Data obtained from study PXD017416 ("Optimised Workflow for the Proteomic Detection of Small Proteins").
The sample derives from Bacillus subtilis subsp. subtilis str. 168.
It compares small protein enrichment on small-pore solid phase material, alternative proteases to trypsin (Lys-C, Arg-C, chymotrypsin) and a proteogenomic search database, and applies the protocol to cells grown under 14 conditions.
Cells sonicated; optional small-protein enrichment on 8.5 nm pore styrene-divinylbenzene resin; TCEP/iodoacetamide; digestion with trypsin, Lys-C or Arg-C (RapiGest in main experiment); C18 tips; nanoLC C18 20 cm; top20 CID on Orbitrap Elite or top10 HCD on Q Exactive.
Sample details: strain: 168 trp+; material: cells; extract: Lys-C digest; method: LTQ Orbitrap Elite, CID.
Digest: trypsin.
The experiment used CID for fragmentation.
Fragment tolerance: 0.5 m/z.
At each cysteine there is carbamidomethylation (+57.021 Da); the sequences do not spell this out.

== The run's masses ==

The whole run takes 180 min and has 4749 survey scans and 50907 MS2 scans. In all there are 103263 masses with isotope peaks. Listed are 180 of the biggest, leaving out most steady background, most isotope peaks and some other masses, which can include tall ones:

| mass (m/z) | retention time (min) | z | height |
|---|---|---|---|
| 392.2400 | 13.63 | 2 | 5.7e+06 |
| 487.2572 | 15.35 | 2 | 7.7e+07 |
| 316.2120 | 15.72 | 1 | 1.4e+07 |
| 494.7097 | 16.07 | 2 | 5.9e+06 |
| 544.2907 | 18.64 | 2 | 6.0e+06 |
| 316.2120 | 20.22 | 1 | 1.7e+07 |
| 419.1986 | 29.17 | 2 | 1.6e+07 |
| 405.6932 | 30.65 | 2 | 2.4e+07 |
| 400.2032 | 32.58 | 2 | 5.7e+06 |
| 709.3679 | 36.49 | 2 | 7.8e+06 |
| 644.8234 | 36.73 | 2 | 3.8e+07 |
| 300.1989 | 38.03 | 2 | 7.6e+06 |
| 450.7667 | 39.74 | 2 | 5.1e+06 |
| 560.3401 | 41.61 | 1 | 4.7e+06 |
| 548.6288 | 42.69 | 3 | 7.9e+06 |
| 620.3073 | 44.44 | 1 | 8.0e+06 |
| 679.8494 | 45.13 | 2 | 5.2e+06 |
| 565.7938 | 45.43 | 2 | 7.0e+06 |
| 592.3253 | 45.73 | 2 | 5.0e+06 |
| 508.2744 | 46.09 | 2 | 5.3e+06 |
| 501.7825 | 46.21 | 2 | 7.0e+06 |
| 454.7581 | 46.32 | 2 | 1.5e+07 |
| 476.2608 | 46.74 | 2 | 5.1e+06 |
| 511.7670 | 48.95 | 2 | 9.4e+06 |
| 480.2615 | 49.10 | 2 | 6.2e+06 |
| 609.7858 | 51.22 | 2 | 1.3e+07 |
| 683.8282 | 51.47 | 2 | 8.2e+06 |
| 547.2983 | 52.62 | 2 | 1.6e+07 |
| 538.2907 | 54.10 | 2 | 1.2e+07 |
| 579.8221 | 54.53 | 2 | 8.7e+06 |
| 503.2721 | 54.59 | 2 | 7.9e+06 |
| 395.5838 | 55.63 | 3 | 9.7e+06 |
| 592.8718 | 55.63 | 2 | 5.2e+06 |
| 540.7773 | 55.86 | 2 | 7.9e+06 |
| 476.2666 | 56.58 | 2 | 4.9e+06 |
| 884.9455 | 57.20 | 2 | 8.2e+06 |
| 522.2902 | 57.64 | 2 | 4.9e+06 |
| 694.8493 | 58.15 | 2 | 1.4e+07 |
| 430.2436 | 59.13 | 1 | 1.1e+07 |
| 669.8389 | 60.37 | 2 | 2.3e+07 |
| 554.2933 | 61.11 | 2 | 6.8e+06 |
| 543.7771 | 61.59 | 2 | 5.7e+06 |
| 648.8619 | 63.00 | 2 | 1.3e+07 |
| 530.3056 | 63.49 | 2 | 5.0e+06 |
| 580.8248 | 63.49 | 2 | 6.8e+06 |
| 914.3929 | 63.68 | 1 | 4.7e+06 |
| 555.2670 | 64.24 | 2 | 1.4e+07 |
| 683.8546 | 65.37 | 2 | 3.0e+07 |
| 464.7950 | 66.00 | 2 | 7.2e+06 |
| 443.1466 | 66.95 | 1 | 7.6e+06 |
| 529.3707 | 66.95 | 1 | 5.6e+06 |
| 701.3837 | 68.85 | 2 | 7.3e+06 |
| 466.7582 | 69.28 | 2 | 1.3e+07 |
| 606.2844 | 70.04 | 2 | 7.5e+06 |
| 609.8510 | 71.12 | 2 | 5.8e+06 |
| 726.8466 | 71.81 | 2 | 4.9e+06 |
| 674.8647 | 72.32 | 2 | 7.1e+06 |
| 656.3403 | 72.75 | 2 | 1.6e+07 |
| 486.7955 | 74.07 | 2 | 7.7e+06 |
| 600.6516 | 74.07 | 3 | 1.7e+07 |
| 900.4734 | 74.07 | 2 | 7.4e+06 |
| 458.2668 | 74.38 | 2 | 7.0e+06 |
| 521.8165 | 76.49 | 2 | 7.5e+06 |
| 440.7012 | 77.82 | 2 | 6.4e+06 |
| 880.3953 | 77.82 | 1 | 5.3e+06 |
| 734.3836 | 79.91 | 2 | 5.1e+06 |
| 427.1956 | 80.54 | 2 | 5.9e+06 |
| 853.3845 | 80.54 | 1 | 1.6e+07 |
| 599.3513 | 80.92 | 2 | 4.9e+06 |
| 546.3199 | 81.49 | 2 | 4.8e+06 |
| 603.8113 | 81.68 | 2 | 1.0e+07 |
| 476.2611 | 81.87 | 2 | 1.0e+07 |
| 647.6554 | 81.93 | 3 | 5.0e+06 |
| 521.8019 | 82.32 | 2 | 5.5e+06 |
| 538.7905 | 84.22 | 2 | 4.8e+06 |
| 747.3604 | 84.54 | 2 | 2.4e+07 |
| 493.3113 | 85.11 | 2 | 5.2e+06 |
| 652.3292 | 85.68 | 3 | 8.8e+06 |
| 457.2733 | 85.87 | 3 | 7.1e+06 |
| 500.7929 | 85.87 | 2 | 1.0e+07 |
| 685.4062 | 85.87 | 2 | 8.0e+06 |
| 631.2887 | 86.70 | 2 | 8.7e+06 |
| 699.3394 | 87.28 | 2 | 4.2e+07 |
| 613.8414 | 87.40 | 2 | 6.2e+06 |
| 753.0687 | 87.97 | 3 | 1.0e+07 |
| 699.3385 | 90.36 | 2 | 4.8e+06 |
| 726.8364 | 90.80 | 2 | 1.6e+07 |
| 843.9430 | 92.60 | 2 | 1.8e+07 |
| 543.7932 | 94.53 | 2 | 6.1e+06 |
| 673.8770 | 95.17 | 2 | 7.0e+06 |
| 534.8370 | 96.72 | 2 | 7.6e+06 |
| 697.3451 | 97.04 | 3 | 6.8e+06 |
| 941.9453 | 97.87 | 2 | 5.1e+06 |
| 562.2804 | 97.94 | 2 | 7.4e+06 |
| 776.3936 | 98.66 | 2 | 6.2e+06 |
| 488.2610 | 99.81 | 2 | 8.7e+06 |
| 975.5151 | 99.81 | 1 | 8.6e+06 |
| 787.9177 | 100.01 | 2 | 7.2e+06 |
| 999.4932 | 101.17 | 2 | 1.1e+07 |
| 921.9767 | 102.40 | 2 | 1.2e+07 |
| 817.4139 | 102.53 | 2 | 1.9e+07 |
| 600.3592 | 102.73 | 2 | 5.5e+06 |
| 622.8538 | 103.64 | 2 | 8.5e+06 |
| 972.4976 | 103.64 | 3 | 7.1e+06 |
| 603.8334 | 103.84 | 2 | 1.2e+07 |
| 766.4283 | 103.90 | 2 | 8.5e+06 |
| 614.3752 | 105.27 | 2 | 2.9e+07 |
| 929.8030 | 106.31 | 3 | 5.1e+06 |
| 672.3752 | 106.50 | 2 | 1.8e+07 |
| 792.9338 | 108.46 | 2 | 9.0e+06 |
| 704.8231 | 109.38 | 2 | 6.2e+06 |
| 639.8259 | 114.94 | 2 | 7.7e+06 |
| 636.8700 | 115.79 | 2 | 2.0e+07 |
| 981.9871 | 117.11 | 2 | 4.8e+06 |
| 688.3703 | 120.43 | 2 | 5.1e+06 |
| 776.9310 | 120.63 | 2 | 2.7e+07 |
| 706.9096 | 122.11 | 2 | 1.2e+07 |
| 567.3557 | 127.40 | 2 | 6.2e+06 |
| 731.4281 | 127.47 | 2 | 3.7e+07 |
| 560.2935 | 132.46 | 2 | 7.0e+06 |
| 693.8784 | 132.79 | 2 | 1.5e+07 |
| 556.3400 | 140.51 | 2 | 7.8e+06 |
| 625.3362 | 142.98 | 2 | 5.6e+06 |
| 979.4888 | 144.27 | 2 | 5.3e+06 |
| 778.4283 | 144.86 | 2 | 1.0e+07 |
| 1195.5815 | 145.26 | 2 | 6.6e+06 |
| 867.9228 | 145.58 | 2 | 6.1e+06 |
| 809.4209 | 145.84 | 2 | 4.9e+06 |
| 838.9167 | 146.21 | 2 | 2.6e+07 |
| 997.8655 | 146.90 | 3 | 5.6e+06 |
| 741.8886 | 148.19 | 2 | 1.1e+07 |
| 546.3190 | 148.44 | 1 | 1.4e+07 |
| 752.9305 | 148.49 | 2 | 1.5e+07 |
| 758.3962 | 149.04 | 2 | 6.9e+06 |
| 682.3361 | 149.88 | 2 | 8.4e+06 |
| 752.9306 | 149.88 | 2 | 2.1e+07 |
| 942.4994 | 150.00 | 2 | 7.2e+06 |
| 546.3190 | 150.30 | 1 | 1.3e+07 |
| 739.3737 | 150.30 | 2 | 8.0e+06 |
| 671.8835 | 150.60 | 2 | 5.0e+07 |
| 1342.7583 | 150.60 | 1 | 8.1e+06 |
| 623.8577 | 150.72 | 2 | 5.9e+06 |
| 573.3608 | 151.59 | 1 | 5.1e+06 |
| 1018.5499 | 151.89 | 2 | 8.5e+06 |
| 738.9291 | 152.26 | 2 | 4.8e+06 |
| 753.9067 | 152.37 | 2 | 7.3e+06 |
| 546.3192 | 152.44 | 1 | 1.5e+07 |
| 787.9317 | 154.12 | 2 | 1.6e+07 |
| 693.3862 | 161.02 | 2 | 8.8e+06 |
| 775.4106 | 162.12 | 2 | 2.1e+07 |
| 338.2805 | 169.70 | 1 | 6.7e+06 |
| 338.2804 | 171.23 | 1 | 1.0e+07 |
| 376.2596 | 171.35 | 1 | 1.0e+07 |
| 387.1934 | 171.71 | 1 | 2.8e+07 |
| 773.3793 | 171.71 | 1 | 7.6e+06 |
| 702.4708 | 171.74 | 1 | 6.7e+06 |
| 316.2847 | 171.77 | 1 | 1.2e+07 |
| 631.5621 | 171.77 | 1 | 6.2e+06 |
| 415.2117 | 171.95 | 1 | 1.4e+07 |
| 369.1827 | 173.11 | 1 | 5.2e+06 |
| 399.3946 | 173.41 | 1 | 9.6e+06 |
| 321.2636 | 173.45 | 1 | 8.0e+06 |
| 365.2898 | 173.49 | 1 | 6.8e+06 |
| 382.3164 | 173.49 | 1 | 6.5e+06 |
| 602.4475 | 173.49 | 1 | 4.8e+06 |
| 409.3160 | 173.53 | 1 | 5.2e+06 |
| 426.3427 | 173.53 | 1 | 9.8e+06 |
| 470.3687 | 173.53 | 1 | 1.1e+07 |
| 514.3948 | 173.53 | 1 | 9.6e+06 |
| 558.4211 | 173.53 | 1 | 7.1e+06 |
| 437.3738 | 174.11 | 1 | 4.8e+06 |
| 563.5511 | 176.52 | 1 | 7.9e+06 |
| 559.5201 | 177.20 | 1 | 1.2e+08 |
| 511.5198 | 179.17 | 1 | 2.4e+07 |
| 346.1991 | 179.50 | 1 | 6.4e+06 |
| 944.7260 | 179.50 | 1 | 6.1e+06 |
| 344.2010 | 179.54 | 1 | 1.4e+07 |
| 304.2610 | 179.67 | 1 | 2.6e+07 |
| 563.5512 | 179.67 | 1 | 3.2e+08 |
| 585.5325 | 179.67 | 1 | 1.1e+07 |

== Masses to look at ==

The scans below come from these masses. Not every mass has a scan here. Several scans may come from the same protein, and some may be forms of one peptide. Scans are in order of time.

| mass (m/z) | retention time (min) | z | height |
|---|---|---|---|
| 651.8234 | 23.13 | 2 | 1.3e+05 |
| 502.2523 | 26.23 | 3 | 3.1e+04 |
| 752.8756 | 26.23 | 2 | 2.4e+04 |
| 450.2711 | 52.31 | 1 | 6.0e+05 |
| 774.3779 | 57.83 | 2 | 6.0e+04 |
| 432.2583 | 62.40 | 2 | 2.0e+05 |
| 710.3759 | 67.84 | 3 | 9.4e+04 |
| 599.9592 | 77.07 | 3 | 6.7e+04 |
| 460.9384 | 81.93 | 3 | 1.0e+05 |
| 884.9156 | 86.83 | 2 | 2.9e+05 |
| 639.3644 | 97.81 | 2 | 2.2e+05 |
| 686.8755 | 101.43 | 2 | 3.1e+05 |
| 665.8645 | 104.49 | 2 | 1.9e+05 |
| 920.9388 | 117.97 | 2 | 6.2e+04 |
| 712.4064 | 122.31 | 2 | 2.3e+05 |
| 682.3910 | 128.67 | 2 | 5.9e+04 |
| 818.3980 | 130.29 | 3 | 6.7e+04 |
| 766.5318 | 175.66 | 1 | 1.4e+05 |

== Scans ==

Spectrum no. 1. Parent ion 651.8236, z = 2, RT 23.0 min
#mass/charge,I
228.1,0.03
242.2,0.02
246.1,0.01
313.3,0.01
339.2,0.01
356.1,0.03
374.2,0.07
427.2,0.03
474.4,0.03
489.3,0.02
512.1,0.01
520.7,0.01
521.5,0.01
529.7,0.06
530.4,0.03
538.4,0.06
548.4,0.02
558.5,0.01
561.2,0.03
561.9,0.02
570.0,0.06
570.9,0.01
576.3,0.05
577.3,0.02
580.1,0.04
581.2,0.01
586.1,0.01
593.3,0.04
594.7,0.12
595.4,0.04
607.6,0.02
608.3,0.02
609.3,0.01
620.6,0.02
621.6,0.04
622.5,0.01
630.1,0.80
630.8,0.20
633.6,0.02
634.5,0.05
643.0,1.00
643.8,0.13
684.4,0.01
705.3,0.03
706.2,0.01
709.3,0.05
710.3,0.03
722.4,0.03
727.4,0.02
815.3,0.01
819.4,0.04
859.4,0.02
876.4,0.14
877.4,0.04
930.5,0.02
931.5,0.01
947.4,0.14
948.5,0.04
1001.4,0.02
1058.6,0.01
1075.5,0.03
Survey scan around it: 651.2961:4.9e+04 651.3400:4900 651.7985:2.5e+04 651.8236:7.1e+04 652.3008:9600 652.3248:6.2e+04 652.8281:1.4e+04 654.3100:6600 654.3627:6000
Leading candidate: [Carbamyl]-ALQAGNESDARK, 80% / none of these, 20%
Identified fragments: 643.0 precursor-H2O^2, 876.4 y8, 947.4 y9, 594.7 y11^2, 374.2 y3, 538.4 y10^2, 576.3 y5, 709.3 b7-H2O, 877.4 y8+i, 948.5 y9+i, 819.4 y7, 705.3 y6, 427.2 b4, 1075.5 y10, 356.1 b3, 228.1 b2, 474.4 y9^2, 859.4 y8-NH3, 489.3 y4, 577.3 y5+i, 706.2 y6+i

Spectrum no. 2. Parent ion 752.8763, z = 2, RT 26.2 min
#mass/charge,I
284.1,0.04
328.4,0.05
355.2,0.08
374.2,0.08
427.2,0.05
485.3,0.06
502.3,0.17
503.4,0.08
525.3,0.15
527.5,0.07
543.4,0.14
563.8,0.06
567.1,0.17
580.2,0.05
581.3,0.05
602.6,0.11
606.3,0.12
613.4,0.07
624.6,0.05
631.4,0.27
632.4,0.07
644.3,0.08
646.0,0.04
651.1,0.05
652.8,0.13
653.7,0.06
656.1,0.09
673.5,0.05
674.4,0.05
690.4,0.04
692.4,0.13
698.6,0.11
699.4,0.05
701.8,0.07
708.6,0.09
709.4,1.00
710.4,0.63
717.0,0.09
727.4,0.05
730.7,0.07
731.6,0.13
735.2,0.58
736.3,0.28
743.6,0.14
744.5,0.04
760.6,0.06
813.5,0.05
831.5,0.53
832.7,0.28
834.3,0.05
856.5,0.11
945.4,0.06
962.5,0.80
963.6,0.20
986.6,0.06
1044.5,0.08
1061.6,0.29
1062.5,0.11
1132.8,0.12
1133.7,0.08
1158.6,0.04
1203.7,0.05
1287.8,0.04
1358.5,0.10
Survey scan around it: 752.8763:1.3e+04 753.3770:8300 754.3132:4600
Leading candidate: AETAAVMAEEQRAK, 99%
Identified fragments: 962.5 y8, 831.5 y7, 1061.6 y9, 832.7 y7+i, 631.4 y5, 963.6 y8+i, 567.1 y10^2, 502.3 y4, 525.3 b6-H2O, 543.4 b6, 652.8 y12^2, 1132.8 y10, 602.6 y11^2, 856.5 b9-H2O, 1062.5 y9+i, 708.6 y13-H2O^2, 355.2 b4-H2O, 374.2 y3, 1044.5 y9-NH3, 1133.7 y10+i, 503.4 y4+i, 613.4 y5-H2O, 632.4 y5+i, 945.4 y8-NH3, 485.3 y4-NH3, 674.4 b7, 813.5 y7-H2O, 1203.7 y11, 727.4 b8-H2O, 284.1 b3-H2O

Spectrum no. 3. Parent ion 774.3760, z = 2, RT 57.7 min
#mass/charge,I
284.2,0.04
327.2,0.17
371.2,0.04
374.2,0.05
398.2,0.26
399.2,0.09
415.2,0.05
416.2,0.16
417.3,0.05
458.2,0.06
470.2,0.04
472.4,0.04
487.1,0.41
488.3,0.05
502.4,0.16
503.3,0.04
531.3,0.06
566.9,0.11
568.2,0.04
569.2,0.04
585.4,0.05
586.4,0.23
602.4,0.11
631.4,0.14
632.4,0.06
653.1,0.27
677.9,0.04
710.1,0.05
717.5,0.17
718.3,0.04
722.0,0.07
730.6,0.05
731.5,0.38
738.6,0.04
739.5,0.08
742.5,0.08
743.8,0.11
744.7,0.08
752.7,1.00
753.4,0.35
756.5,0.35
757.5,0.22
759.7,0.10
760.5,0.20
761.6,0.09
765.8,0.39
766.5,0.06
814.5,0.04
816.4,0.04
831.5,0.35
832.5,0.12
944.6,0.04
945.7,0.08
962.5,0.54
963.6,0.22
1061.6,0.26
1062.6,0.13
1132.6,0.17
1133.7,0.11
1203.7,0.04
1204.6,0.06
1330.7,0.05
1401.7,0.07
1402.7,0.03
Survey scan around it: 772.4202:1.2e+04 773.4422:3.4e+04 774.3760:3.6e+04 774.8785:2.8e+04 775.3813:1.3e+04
Compared with scan 2, this peptide measures about 43.00 Da heavier. Shared peaks include scan 2's y7, y8, y9, y10, y10^2, y11, y11^2 and y12^2. Shifted by that mass: that scan's b6 to 586.4.
Leading candidate: [Carbamyl]-AETAAVMAEEQRAK, 80% / none of these, 20%
Identified fragments: 962.5 y8, 487.1 b5, 765.8 precursor-H2O^2, 831.5 y7, 653.1 y12^2, 1061.6 y9, 398.2 b4-H2O, 586.4 b6, 963.6 y8+i, 760.5 y6, 717.5 y13^2 or b7, 327.2 b3-H2O, 1132.6 y10, 416.2 b4, 502.4 y4, 631.4 y5, 1062.6 y9+i, 832.5 y7+i, 566.9 y10^2, 602.4 y11^2, 1133.7 y10+i, 399.2 b4-H2O+i, 761.6 y6+i, 742.5 y6-H2O, 1401.7 b13, 632.4 y5+i, 531.3 y9^2, 488.3 b5+i, 417.3 b4+i, 374.2 y3, 1330.7 b12, 470.2 b5-NH3, 1203.7 y11, 568.2 b6-H2O, 944.6 y8-H2O, 814.5 y7-NH3, 503.3 y4+i, 1402.7 b13+i

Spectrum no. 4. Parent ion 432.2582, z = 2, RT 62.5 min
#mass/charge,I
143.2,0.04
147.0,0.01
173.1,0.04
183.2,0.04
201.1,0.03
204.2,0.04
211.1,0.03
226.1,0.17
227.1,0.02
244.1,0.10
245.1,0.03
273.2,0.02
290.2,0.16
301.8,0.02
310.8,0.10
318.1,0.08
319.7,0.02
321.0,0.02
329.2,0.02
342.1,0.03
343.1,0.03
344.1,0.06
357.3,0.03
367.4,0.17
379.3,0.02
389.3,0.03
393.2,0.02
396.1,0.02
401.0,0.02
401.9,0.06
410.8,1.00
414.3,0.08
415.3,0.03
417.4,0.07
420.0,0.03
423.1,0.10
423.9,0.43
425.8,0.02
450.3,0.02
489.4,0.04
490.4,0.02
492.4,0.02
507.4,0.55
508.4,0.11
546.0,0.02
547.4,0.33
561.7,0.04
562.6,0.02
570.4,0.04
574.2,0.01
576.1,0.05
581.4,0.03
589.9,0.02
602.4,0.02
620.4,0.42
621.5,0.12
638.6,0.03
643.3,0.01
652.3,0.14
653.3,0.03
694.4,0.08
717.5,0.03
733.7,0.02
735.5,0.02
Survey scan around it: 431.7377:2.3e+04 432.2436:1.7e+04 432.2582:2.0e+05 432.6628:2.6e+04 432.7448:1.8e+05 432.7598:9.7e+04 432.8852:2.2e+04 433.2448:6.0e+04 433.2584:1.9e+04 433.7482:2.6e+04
Leading candidate: [Carbamyl]-SIIGRFK, 85% / none of these, 15%
Identified fragments: 507.4 y4, 620.4 y5, 367.4 y6^2, 226.1 b2-H2O, 621.5 y5+i, 508.4 y4+i, 244.1 b2, 310.8 y5^2, 423.1 precursor-H2O^2, 414.3 b4, 570.4 b5, 717.5 b6, 357.3 b3, 415.3 b4+i, 329.2 a3, 450.3 y3

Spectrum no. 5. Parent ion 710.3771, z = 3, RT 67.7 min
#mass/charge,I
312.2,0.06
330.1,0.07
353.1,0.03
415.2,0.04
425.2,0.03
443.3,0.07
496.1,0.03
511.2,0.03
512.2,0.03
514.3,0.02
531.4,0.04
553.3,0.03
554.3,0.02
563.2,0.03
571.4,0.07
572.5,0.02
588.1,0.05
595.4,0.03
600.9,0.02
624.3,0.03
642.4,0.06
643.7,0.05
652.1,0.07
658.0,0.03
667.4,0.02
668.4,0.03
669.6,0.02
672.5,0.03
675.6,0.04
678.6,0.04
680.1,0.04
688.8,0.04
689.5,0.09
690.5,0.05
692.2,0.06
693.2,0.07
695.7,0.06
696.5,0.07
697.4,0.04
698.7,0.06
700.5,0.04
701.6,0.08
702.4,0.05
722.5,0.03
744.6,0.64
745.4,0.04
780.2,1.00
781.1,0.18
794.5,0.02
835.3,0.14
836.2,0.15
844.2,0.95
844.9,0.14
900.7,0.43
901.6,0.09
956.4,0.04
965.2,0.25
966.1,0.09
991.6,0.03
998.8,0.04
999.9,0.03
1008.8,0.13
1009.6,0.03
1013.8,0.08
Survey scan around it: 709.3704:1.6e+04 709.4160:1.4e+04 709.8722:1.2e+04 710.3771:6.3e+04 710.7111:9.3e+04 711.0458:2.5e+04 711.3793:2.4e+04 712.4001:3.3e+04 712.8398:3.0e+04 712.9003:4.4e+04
Leading candidate: LSELQAANQIAATNAAQMRK, 99%
Identified fragments: 780.2 y15^2, 844.2 y16^2, 744.6 y14^2, 900.7 y17^2, 965.2 y18^2, 835.3 y16-H2O^2 or y16-NH3^2, 1008.8 y19^2, 443.3 b4, 571.4 b5, 652.1 y12^2, 330.1 b3, 642.4 b6, 531.4 y10^2, 572.5 b5+i

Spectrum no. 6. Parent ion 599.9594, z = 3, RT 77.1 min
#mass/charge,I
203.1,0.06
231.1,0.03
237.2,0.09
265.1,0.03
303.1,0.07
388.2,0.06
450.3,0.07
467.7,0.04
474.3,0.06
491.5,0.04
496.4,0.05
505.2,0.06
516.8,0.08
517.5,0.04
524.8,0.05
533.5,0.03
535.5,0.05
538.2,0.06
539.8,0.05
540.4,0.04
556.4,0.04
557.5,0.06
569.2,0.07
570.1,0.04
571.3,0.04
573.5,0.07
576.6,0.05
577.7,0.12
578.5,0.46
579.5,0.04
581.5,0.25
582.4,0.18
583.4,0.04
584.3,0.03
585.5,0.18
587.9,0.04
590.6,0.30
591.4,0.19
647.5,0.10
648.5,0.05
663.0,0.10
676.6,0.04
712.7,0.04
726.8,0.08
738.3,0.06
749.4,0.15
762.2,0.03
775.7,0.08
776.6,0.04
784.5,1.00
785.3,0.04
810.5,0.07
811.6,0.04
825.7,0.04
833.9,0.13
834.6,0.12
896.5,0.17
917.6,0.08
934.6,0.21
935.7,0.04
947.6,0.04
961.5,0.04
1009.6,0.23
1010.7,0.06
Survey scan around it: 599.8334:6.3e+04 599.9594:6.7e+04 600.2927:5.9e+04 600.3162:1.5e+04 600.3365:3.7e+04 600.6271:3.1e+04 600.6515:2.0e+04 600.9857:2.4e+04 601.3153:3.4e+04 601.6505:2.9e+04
Leading candidate: MVDQYLRNMNSDLAK, 99%
Identified fragments: 784.5 y13^2, 581.5 y10^2, 833.9 y14^2, 663.0 y11^2, 647.5 y6, 726.8 y12^2, 474.3 b4, 203.1 a2, 524.8 y9^2, 648.5 y6+i, 231.1 b2

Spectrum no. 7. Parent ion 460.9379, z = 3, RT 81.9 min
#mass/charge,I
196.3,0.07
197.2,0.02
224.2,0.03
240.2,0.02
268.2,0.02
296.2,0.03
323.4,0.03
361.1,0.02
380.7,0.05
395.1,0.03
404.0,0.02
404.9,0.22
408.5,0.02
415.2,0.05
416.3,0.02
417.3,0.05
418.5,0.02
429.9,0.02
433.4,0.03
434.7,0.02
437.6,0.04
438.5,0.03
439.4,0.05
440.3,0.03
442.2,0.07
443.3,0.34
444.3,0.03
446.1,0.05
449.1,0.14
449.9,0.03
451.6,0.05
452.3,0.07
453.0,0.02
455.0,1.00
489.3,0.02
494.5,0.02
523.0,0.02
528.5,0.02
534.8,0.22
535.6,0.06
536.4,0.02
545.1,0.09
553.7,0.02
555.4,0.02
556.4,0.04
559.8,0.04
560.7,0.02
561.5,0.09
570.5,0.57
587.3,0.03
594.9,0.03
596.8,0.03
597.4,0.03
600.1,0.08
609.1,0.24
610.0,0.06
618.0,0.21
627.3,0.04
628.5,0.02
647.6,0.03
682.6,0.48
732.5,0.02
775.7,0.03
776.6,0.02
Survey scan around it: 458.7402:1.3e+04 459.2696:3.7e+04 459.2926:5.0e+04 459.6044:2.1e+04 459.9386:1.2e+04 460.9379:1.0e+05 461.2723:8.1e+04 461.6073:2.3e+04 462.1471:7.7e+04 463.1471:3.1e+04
Leading candidate: QLAFLYRLTQK, 99%
Identified fragments: 455.0 precursor-H2O^3, 570.5 y9^2, 443.3 b4-NH3, 609.1 b10-H2O^2, 404.9 y6^2, 534.8 y8^2, 618.0 b10^2 or y10-H2O^2, 561.5 y9-H2O^2, 444.3 b4-NH3+i, 489.3 y4

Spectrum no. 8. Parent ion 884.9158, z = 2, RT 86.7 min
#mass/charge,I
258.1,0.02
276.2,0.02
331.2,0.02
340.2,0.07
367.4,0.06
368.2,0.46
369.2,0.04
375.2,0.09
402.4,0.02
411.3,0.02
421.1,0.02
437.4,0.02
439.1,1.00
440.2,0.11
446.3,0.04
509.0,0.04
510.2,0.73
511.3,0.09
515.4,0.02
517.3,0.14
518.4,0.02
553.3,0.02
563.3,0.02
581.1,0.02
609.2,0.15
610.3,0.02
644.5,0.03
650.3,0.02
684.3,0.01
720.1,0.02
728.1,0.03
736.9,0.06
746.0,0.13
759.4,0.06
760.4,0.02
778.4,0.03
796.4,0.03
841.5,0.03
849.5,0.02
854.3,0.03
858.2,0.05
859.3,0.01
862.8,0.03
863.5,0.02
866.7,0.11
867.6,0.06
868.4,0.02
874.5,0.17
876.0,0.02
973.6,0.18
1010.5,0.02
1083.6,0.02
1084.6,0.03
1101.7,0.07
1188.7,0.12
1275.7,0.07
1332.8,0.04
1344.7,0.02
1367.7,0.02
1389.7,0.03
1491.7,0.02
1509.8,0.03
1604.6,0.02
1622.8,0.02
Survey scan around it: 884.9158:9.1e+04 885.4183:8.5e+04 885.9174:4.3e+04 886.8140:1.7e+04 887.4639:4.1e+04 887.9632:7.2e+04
Leading candidate: YDTGGSSQVDDELAALK, 99%
Identified fragments: 973.6 y9, 874.5 y8, 746.0 y15^2, 1188.7 y11, 1101.7 y10, 1275.7 y12, 759.4 y7, 736.9 y15-H2O^2, 1332.8 y13, 796.4 b8, 778.4 b8-H2O, 1509.8 b15, 1389.7 y14, 1084.6 y10-NH3, 644.5 y6, 1010.5 b10, 876.0 precursor-H2O^2, 1367.7 b13, 331.2 y3, 650.3 b7-H2O, 1083.6 y10-H2O, 1491.7 b15-H2O, 760.4 y7+i, 402.4 y4, 1622.8 b16, 515.4 y5, 563.3 b6-H2O

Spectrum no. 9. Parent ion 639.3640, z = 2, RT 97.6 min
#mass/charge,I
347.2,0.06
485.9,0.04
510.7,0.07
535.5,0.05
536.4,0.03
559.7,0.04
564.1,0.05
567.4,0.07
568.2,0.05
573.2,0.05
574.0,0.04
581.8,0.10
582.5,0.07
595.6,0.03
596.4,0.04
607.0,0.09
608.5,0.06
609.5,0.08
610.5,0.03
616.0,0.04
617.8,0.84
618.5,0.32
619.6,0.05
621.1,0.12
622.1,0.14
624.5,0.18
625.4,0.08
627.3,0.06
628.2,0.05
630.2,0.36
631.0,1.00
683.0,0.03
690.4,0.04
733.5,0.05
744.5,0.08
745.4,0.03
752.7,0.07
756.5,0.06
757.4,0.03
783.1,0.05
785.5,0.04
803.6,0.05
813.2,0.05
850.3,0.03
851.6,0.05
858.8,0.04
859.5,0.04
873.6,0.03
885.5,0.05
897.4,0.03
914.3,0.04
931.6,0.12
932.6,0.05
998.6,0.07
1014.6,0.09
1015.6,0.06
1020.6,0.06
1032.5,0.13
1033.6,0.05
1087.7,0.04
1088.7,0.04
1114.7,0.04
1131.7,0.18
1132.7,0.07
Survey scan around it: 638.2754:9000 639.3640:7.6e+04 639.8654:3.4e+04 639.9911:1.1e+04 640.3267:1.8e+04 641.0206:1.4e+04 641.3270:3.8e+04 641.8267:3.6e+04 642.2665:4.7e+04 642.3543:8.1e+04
Leading candidate: [Carbamyl]-TLFERLQTVK, 90%
Identified fragments: 630.2 precursor-H2O^2, 1131.7 b9, 1032.5 b8, 931.6 b7, 1014.6 b8-H2O, 744.5 y6, 567.4 y9^2, 1132.7 b9+i, 1020.6 y8, 347.2 y3, 803.6 b6, 932.6 b7+i, 1033.6 b8+i, 785.5 b6-H2O, 690.4 b5, 873.6 y7, 745.4 y6+i

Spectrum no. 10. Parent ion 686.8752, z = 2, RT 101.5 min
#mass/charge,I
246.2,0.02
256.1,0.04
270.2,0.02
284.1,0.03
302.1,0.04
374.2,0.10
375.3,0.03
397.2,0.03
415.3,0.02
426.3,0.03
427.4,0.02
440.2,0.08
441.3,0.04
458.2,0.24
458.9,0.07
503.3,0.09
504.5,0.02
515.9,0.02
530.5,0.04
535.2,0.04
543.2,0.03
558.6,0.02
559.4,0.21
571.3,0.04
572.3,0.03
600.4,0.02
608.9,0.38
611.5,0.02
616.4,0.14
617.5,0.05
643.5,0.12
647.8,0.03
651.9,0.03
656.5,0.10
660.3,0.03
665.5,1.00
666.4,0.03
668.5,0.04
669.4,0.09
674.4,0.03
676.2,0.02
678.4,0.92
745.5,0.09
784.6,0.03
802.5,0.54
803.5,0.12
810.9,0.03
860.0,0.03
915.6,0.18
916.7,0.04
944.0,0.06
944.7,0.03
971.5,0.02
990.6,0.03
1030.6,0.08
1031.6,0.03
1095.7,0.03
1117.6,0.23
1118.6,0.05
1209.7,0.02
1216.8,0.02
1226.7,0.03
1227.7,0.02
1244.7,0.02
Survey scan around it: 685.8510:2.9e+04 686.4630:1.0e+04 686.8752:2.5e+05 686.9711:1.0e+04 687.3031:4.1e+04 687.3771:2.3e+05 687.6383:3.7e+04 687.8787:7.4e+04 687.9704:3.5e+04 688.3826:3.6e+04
Leading candidate: [Carbamyl]-LVSDIGELEARK, 90%
Identified fragments: 802.5 y7, 608.9 y11^2, 458.2 b4, 1117.6 y10, 559.4 y10^2, 915.6 y8, 616.4 y5, 803.5 y7+i, 374.2 y3, 503.3 y4, 745.5 y6, 1030.6 y9, 440.2 b4-H2O, 1118.6 y10+i, 617.5 y5+i, 571.3 b5, 256.1 b2, 916.7 y8+i, 1226.7 b11, 375.3 y3+i, 1031.6 y9+i, 1227.7 b11+i, 1216.8 y11, 1209.7 b11-NH3

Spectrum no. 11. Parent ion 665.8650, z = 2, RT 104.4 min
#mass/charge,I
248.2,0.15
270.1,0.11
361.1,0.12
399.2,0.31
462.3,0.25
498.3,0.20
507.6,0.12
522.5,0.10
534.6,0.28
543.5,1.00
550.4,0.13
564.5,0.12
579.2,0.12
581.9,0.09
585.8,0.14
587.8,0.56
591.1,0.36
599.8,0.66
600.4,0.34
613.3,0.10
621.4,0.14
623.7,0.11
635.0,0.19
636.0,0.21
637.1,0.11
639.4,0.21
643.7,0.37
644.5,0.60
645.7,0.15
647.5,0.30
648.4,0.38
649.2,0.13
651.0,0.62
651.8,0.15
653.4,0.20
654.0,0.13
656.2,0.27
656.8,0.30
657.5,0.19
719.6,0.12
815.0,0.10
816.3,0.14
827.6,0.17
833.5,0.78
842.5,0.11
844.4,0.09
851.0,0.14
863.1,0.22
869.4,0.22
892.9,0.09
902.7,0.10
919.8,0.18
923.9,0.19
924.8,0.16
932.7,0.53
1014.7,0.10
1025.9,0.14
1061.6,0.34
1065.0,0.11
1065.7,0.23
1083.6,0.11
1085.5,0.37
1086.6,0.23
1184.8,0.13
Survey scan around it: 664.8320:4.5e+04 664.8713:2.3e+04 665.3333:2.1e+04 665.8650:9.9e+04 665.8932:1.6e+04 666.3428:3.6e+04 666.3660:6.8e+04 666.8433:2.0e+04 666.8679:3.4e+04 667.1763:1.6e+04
Leading candidate: [Carbamyl]-LLEVNQETITK, 85% / none of these, 15%
Identified fragments: 833.5 y7, 587.8 y10^2, 932.7 y8, 591.1 y5, 1061.6 y9, 399.2 b3, 656.8 precursor-H2O^2, 462.3 y4, 1065.7 b9-H2O, 869.4 b7, 498.3 b4, 248.2 y2, 1184.8 b10, 719.6 y6, 361.1 y3, 270.1 b2, 1083.6 b9

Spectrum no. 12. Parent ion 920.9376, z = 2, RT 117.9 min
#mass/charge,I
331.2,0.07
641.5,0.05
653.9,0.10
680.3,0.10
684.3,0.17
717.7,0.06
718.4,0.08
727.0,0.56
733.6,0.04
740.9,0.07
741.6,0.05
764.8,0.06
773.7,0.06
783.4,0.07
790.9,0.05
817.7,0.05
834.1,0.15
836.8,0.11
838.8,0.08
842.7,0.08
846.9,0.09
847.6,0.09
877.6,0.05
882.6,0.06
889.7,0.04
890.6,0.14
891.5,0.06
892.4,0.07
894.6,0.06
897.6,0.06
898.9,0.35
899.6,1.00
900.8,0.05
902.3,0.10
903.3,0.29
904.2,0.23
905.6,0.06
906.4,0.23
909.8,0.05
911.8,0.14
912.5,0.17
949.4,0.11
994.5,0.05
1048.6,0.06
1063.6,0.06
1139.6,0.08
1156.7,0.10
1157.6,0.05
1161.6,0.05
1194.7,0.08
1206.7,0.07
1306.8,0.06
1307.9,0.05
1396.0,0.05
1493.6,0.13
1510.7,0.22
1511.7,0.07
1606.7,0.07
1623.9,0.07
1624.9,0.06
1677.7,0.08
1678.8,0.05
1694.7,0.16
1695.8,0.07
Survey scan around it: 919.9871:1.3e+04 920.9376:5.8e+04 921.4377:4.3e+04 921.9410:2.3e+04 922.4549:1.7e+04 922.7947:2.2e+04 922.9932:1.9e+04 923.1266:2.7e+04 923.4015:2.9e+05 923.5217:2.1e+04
Leading candidate: [Carbamyl]-MVDQYLRNMNSDLAK, 90%
Identified fragments: 727.0 y12^2, 1510.7 b12, 1694.7 b14, 834.1 y14^2, 911.8 precursor-H2O^2, 1493.6 b12-NH3, 949.4 b7, 653.9 y11-H2O^2, 680.3 b5, 1194.7 b9, 1677.7 b14-NH3, 892.4 y8, 1606.7 b13-NH3, 331.2 y3, 1511.7 b12+i, 1695.8 b14+i, 1306.8 y11-H2O, 1048.6 y9, 1063.6 b8, 1161.6 y10, 1307.9 y11-H2O+i, 1678.8 b14-NH3+i

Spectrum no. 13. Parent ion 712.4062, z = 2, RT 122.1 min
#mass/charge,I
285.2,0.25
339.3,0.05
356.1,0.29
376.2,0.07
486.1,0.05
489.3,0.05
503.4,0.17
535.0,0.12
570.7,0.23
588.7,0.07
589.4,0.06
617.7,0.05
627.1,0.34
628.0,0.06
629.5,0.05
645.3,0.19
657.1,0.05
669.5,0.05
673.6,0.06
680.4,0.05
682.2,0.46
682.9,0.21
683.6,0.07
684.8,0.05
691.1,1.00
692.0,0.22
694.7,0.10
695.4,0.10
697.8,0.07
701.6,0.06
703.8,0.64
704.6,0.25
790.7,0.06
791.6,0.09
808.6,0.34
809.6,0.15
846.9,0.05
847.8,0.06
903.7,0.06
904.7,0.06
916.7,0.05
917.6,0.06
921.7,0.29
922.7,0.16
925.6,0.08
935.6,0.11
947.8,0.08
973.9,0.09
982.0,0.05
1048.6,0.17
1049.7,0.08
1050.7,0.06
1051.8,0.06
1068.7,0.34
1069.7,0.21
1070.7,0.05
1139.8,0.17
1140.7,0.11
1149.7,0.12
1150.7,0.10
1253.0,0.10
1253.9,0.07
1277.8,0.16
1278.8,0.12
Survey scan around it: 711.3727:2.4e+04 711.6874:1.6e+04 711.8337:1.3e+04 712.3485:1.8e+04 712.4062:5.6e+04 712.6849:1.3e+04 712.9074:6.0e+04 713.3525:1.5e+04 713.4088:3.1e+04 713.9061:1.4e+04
Relative to scan 7, this peptide measures about 43.01 Da heavier. Shared peaks include scan 7's y4, y8^2 and y9^2.
Leading candidate: [Carbamyl]-QLAFLYRLTQK, 90%
Identified fragments: 703.8 precursor-H2O^2, 808.6 y6, 1068.7 y8, 627.1 y10^2, 921.7 y7, 285.2 b2, 570.7 y9^2, 1069.7 y8+i, 1139.8 y9, 503.4 b4, 1048.6 b8, 922.7 y7+i, 1277.8 b10, 809.6 y6+i, 1149.7 b9, 1278.8 b10+i, 535.0 y8^2, 935.6 b7, 1140.7 y9+i, 1253.0 y10, 1150.7 b9+i, 791.6 y6-NH3, 1049.7 b8+i, 376.2 y3, 1253.9 y10+i, 790.7 y6-H2O, 904.7 y7-NH3, 903.7 y7-H2O, 917.6 b7-H2O, 489.3 y4, 339.3 b3-NH3

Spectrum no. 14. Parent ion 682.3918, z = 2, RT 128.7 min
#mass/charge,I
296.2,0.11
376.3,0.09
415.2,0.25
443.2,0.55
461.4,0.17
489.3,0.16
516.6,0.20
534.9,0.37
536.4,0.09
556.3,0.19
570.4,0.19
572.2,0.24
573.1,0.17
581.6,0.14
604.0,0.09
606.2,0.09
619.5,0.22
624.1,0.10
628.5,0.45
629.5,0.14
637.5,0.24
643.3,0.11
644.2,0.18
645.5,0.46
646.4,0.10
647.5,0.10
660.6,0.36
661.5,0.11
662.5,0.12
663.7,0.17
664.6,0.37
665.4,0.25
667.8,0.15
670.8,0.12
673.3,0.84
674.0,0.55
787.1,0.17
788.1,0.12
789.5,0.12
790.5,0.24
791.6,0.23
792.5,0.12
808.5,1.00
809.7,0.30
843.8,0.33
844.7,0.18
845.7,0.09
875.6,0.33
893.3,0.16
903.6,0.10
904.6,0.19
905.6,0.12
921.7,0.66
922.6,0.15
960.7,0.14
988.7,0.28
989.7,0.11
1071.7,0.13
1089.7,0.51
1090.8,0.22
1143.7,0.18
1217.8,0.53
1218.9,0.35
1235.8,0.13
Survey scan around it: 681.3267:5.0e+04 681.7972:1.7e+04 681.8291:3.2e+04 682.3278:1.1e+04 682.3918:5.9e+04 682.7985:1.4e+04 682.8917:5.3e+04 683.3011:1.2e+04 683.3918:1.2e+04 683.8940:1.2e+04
Compared with scan 7, this peptide measures about 17.02 Da lighter. Recurring here: scan 7's y4, y8^2 and y9^2.
Leading candidate: [Gln->pyro-Glu]-QLAFLYRLTQK, 99%
Identified fragments: 808.5 y6, 673.3 precursor-H2O^2, 921.7 y7, 443.2 b4, 1217.8 b10, 1089.7 b9, 645.5 y5, 534.9 y8^2, 1218.9 b10+i, 875.6 b7, 809.7 y6+i, 988.7 b8, 790.5 y6-H2O, 1090.8 b9+i, 556.3 b5, 570.4 y9^2, 904.6 y7-NH3, 461.4 y7^2, 489.3 y4, 922.6 y7+i, 960.7 a8, 1071.7 b9-H2O, 1235.8 y10-NH3, 905.6 y7-NH3+i, 989.7 b8+i, 296.2 b3, 646.4 y5+i, 903.6 y7-H2O, 376.3 y3

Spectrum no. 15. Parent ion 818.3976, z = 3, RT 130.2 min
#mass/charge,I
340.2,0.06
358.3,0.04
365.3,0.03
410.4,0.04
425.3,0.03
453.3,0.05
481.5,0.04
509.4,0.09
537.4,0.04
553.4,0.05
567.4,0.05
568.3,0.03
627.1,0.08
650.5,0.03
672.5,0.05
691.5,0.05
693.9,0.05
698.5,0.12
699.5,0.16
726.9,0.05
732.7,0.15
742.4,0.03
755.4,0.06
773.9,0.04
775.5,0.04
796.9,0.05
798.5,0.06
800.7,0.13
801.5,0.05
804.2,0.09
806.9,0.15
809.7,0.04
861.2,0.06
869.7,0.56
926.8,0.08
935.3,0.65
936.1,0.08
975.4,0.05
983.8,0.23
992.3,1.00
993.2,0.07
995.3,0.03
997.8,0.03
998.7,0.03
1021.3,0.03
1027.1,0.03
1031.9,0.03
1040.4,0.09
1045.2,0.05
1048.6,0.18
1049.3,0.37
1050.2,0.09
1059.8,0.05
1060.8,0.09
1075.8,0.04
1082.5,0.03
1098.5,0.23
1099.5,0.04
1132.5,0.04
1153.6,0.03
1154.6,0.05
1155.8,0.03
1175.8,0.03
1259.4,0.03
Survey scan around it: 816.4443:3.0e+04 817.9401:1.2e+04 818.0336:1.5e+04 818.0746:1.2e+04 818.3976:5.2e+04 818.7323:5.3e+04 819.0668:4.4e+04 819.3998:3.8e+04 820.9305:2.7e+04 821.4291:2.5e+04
Leading candidate: EEVLNMNNQEFLQRIDDAFK, 99%
Identified fragments: 992.3 y8 or y16^2, 935.3 y15^2, 869.7 y14^2, 1098.5 y18^2, 1048.6 y17^2, 699.5 y17^3, 732.7 y18^3, 698.5 b6-H2O, 755.4 y12^2, 340.2 b3-H2O, 453.3 b4-H2O, 567.4 b5-H2O, 1045.2 b17^2, 358.3 b3, 365.3 y3

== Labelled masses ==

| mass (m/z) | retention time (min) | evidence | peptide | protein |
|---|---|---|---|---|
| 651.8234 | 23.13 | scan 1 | [Carbamyl]-ALQAGNESDARK (uncertain) | ydjF, if the peptide is right |
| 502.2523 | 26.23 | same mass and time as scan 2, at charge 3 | AETAAVMAEEQRAK | ydjF |
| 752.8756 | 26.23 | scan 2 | AETAAVMAEEQRAK | ydjF |
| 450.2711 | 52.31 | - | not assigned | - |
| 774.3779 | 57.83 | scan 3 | [Carbamyl]-AETAAVMAEEQRAK (uncertain) | ydjF, if the peptide is right |
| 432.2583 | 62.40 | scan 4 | [Carbamyl]-SIIGRFK | ydjF |
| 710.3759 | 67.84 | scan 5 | LSELQAANQIAATNAAQMRK | ydjF |
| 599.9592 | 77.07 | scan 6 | MVDQYLRNMNSDLAK | ydjF |
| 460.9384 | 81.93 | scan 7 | QLAFLYRLTQK | yktB |
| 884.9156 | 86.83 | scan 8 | YDTGGSSQVDDELAALK | ydjF |
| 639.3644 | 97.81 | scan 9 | [Carbamyl]-TLFERLQTVK | yktB |
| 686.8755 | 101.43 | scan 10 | [Carbamyl]-LVSDIGELEARK | ydjF |
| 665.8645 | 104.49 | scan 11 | [Carbamyl]-LLEVNQETITK | yktB |
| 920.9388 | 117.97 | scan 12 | [Carbamyl]-MVDQYLRNMNSDLAK | ydjF |
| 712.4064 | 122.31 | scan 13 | [Carbamyl]-QLAFLYRLTQK | yktB |
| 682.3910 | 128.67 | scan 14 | [Gln->pyro-Glu]-QLAFLYRLTQK | yktB |
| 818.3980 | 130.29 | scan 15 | EEVLNMNNQEFLQRIDDAFK | yktB |
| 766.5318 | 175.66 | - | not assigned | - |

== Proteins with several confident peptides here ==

- Scans 2, 4, 5, 6, 8, 10 and 12: 6 peptides of Phage shock protein A homolog (ydjF, P54617). These scans cover residues 2-8, 28-42, 45-58, 101-120, 125-136 and 204-220 of its 227 residues. Scans 1 and 3 may belong here too.
- Scans 7, 9, 11, 13, 14 and 15: 4 peptides of UPF0637 protein YktB (yktB, Q45498). These scans cover residues 116-126, 156-165 and 178-208 of its 212 residues.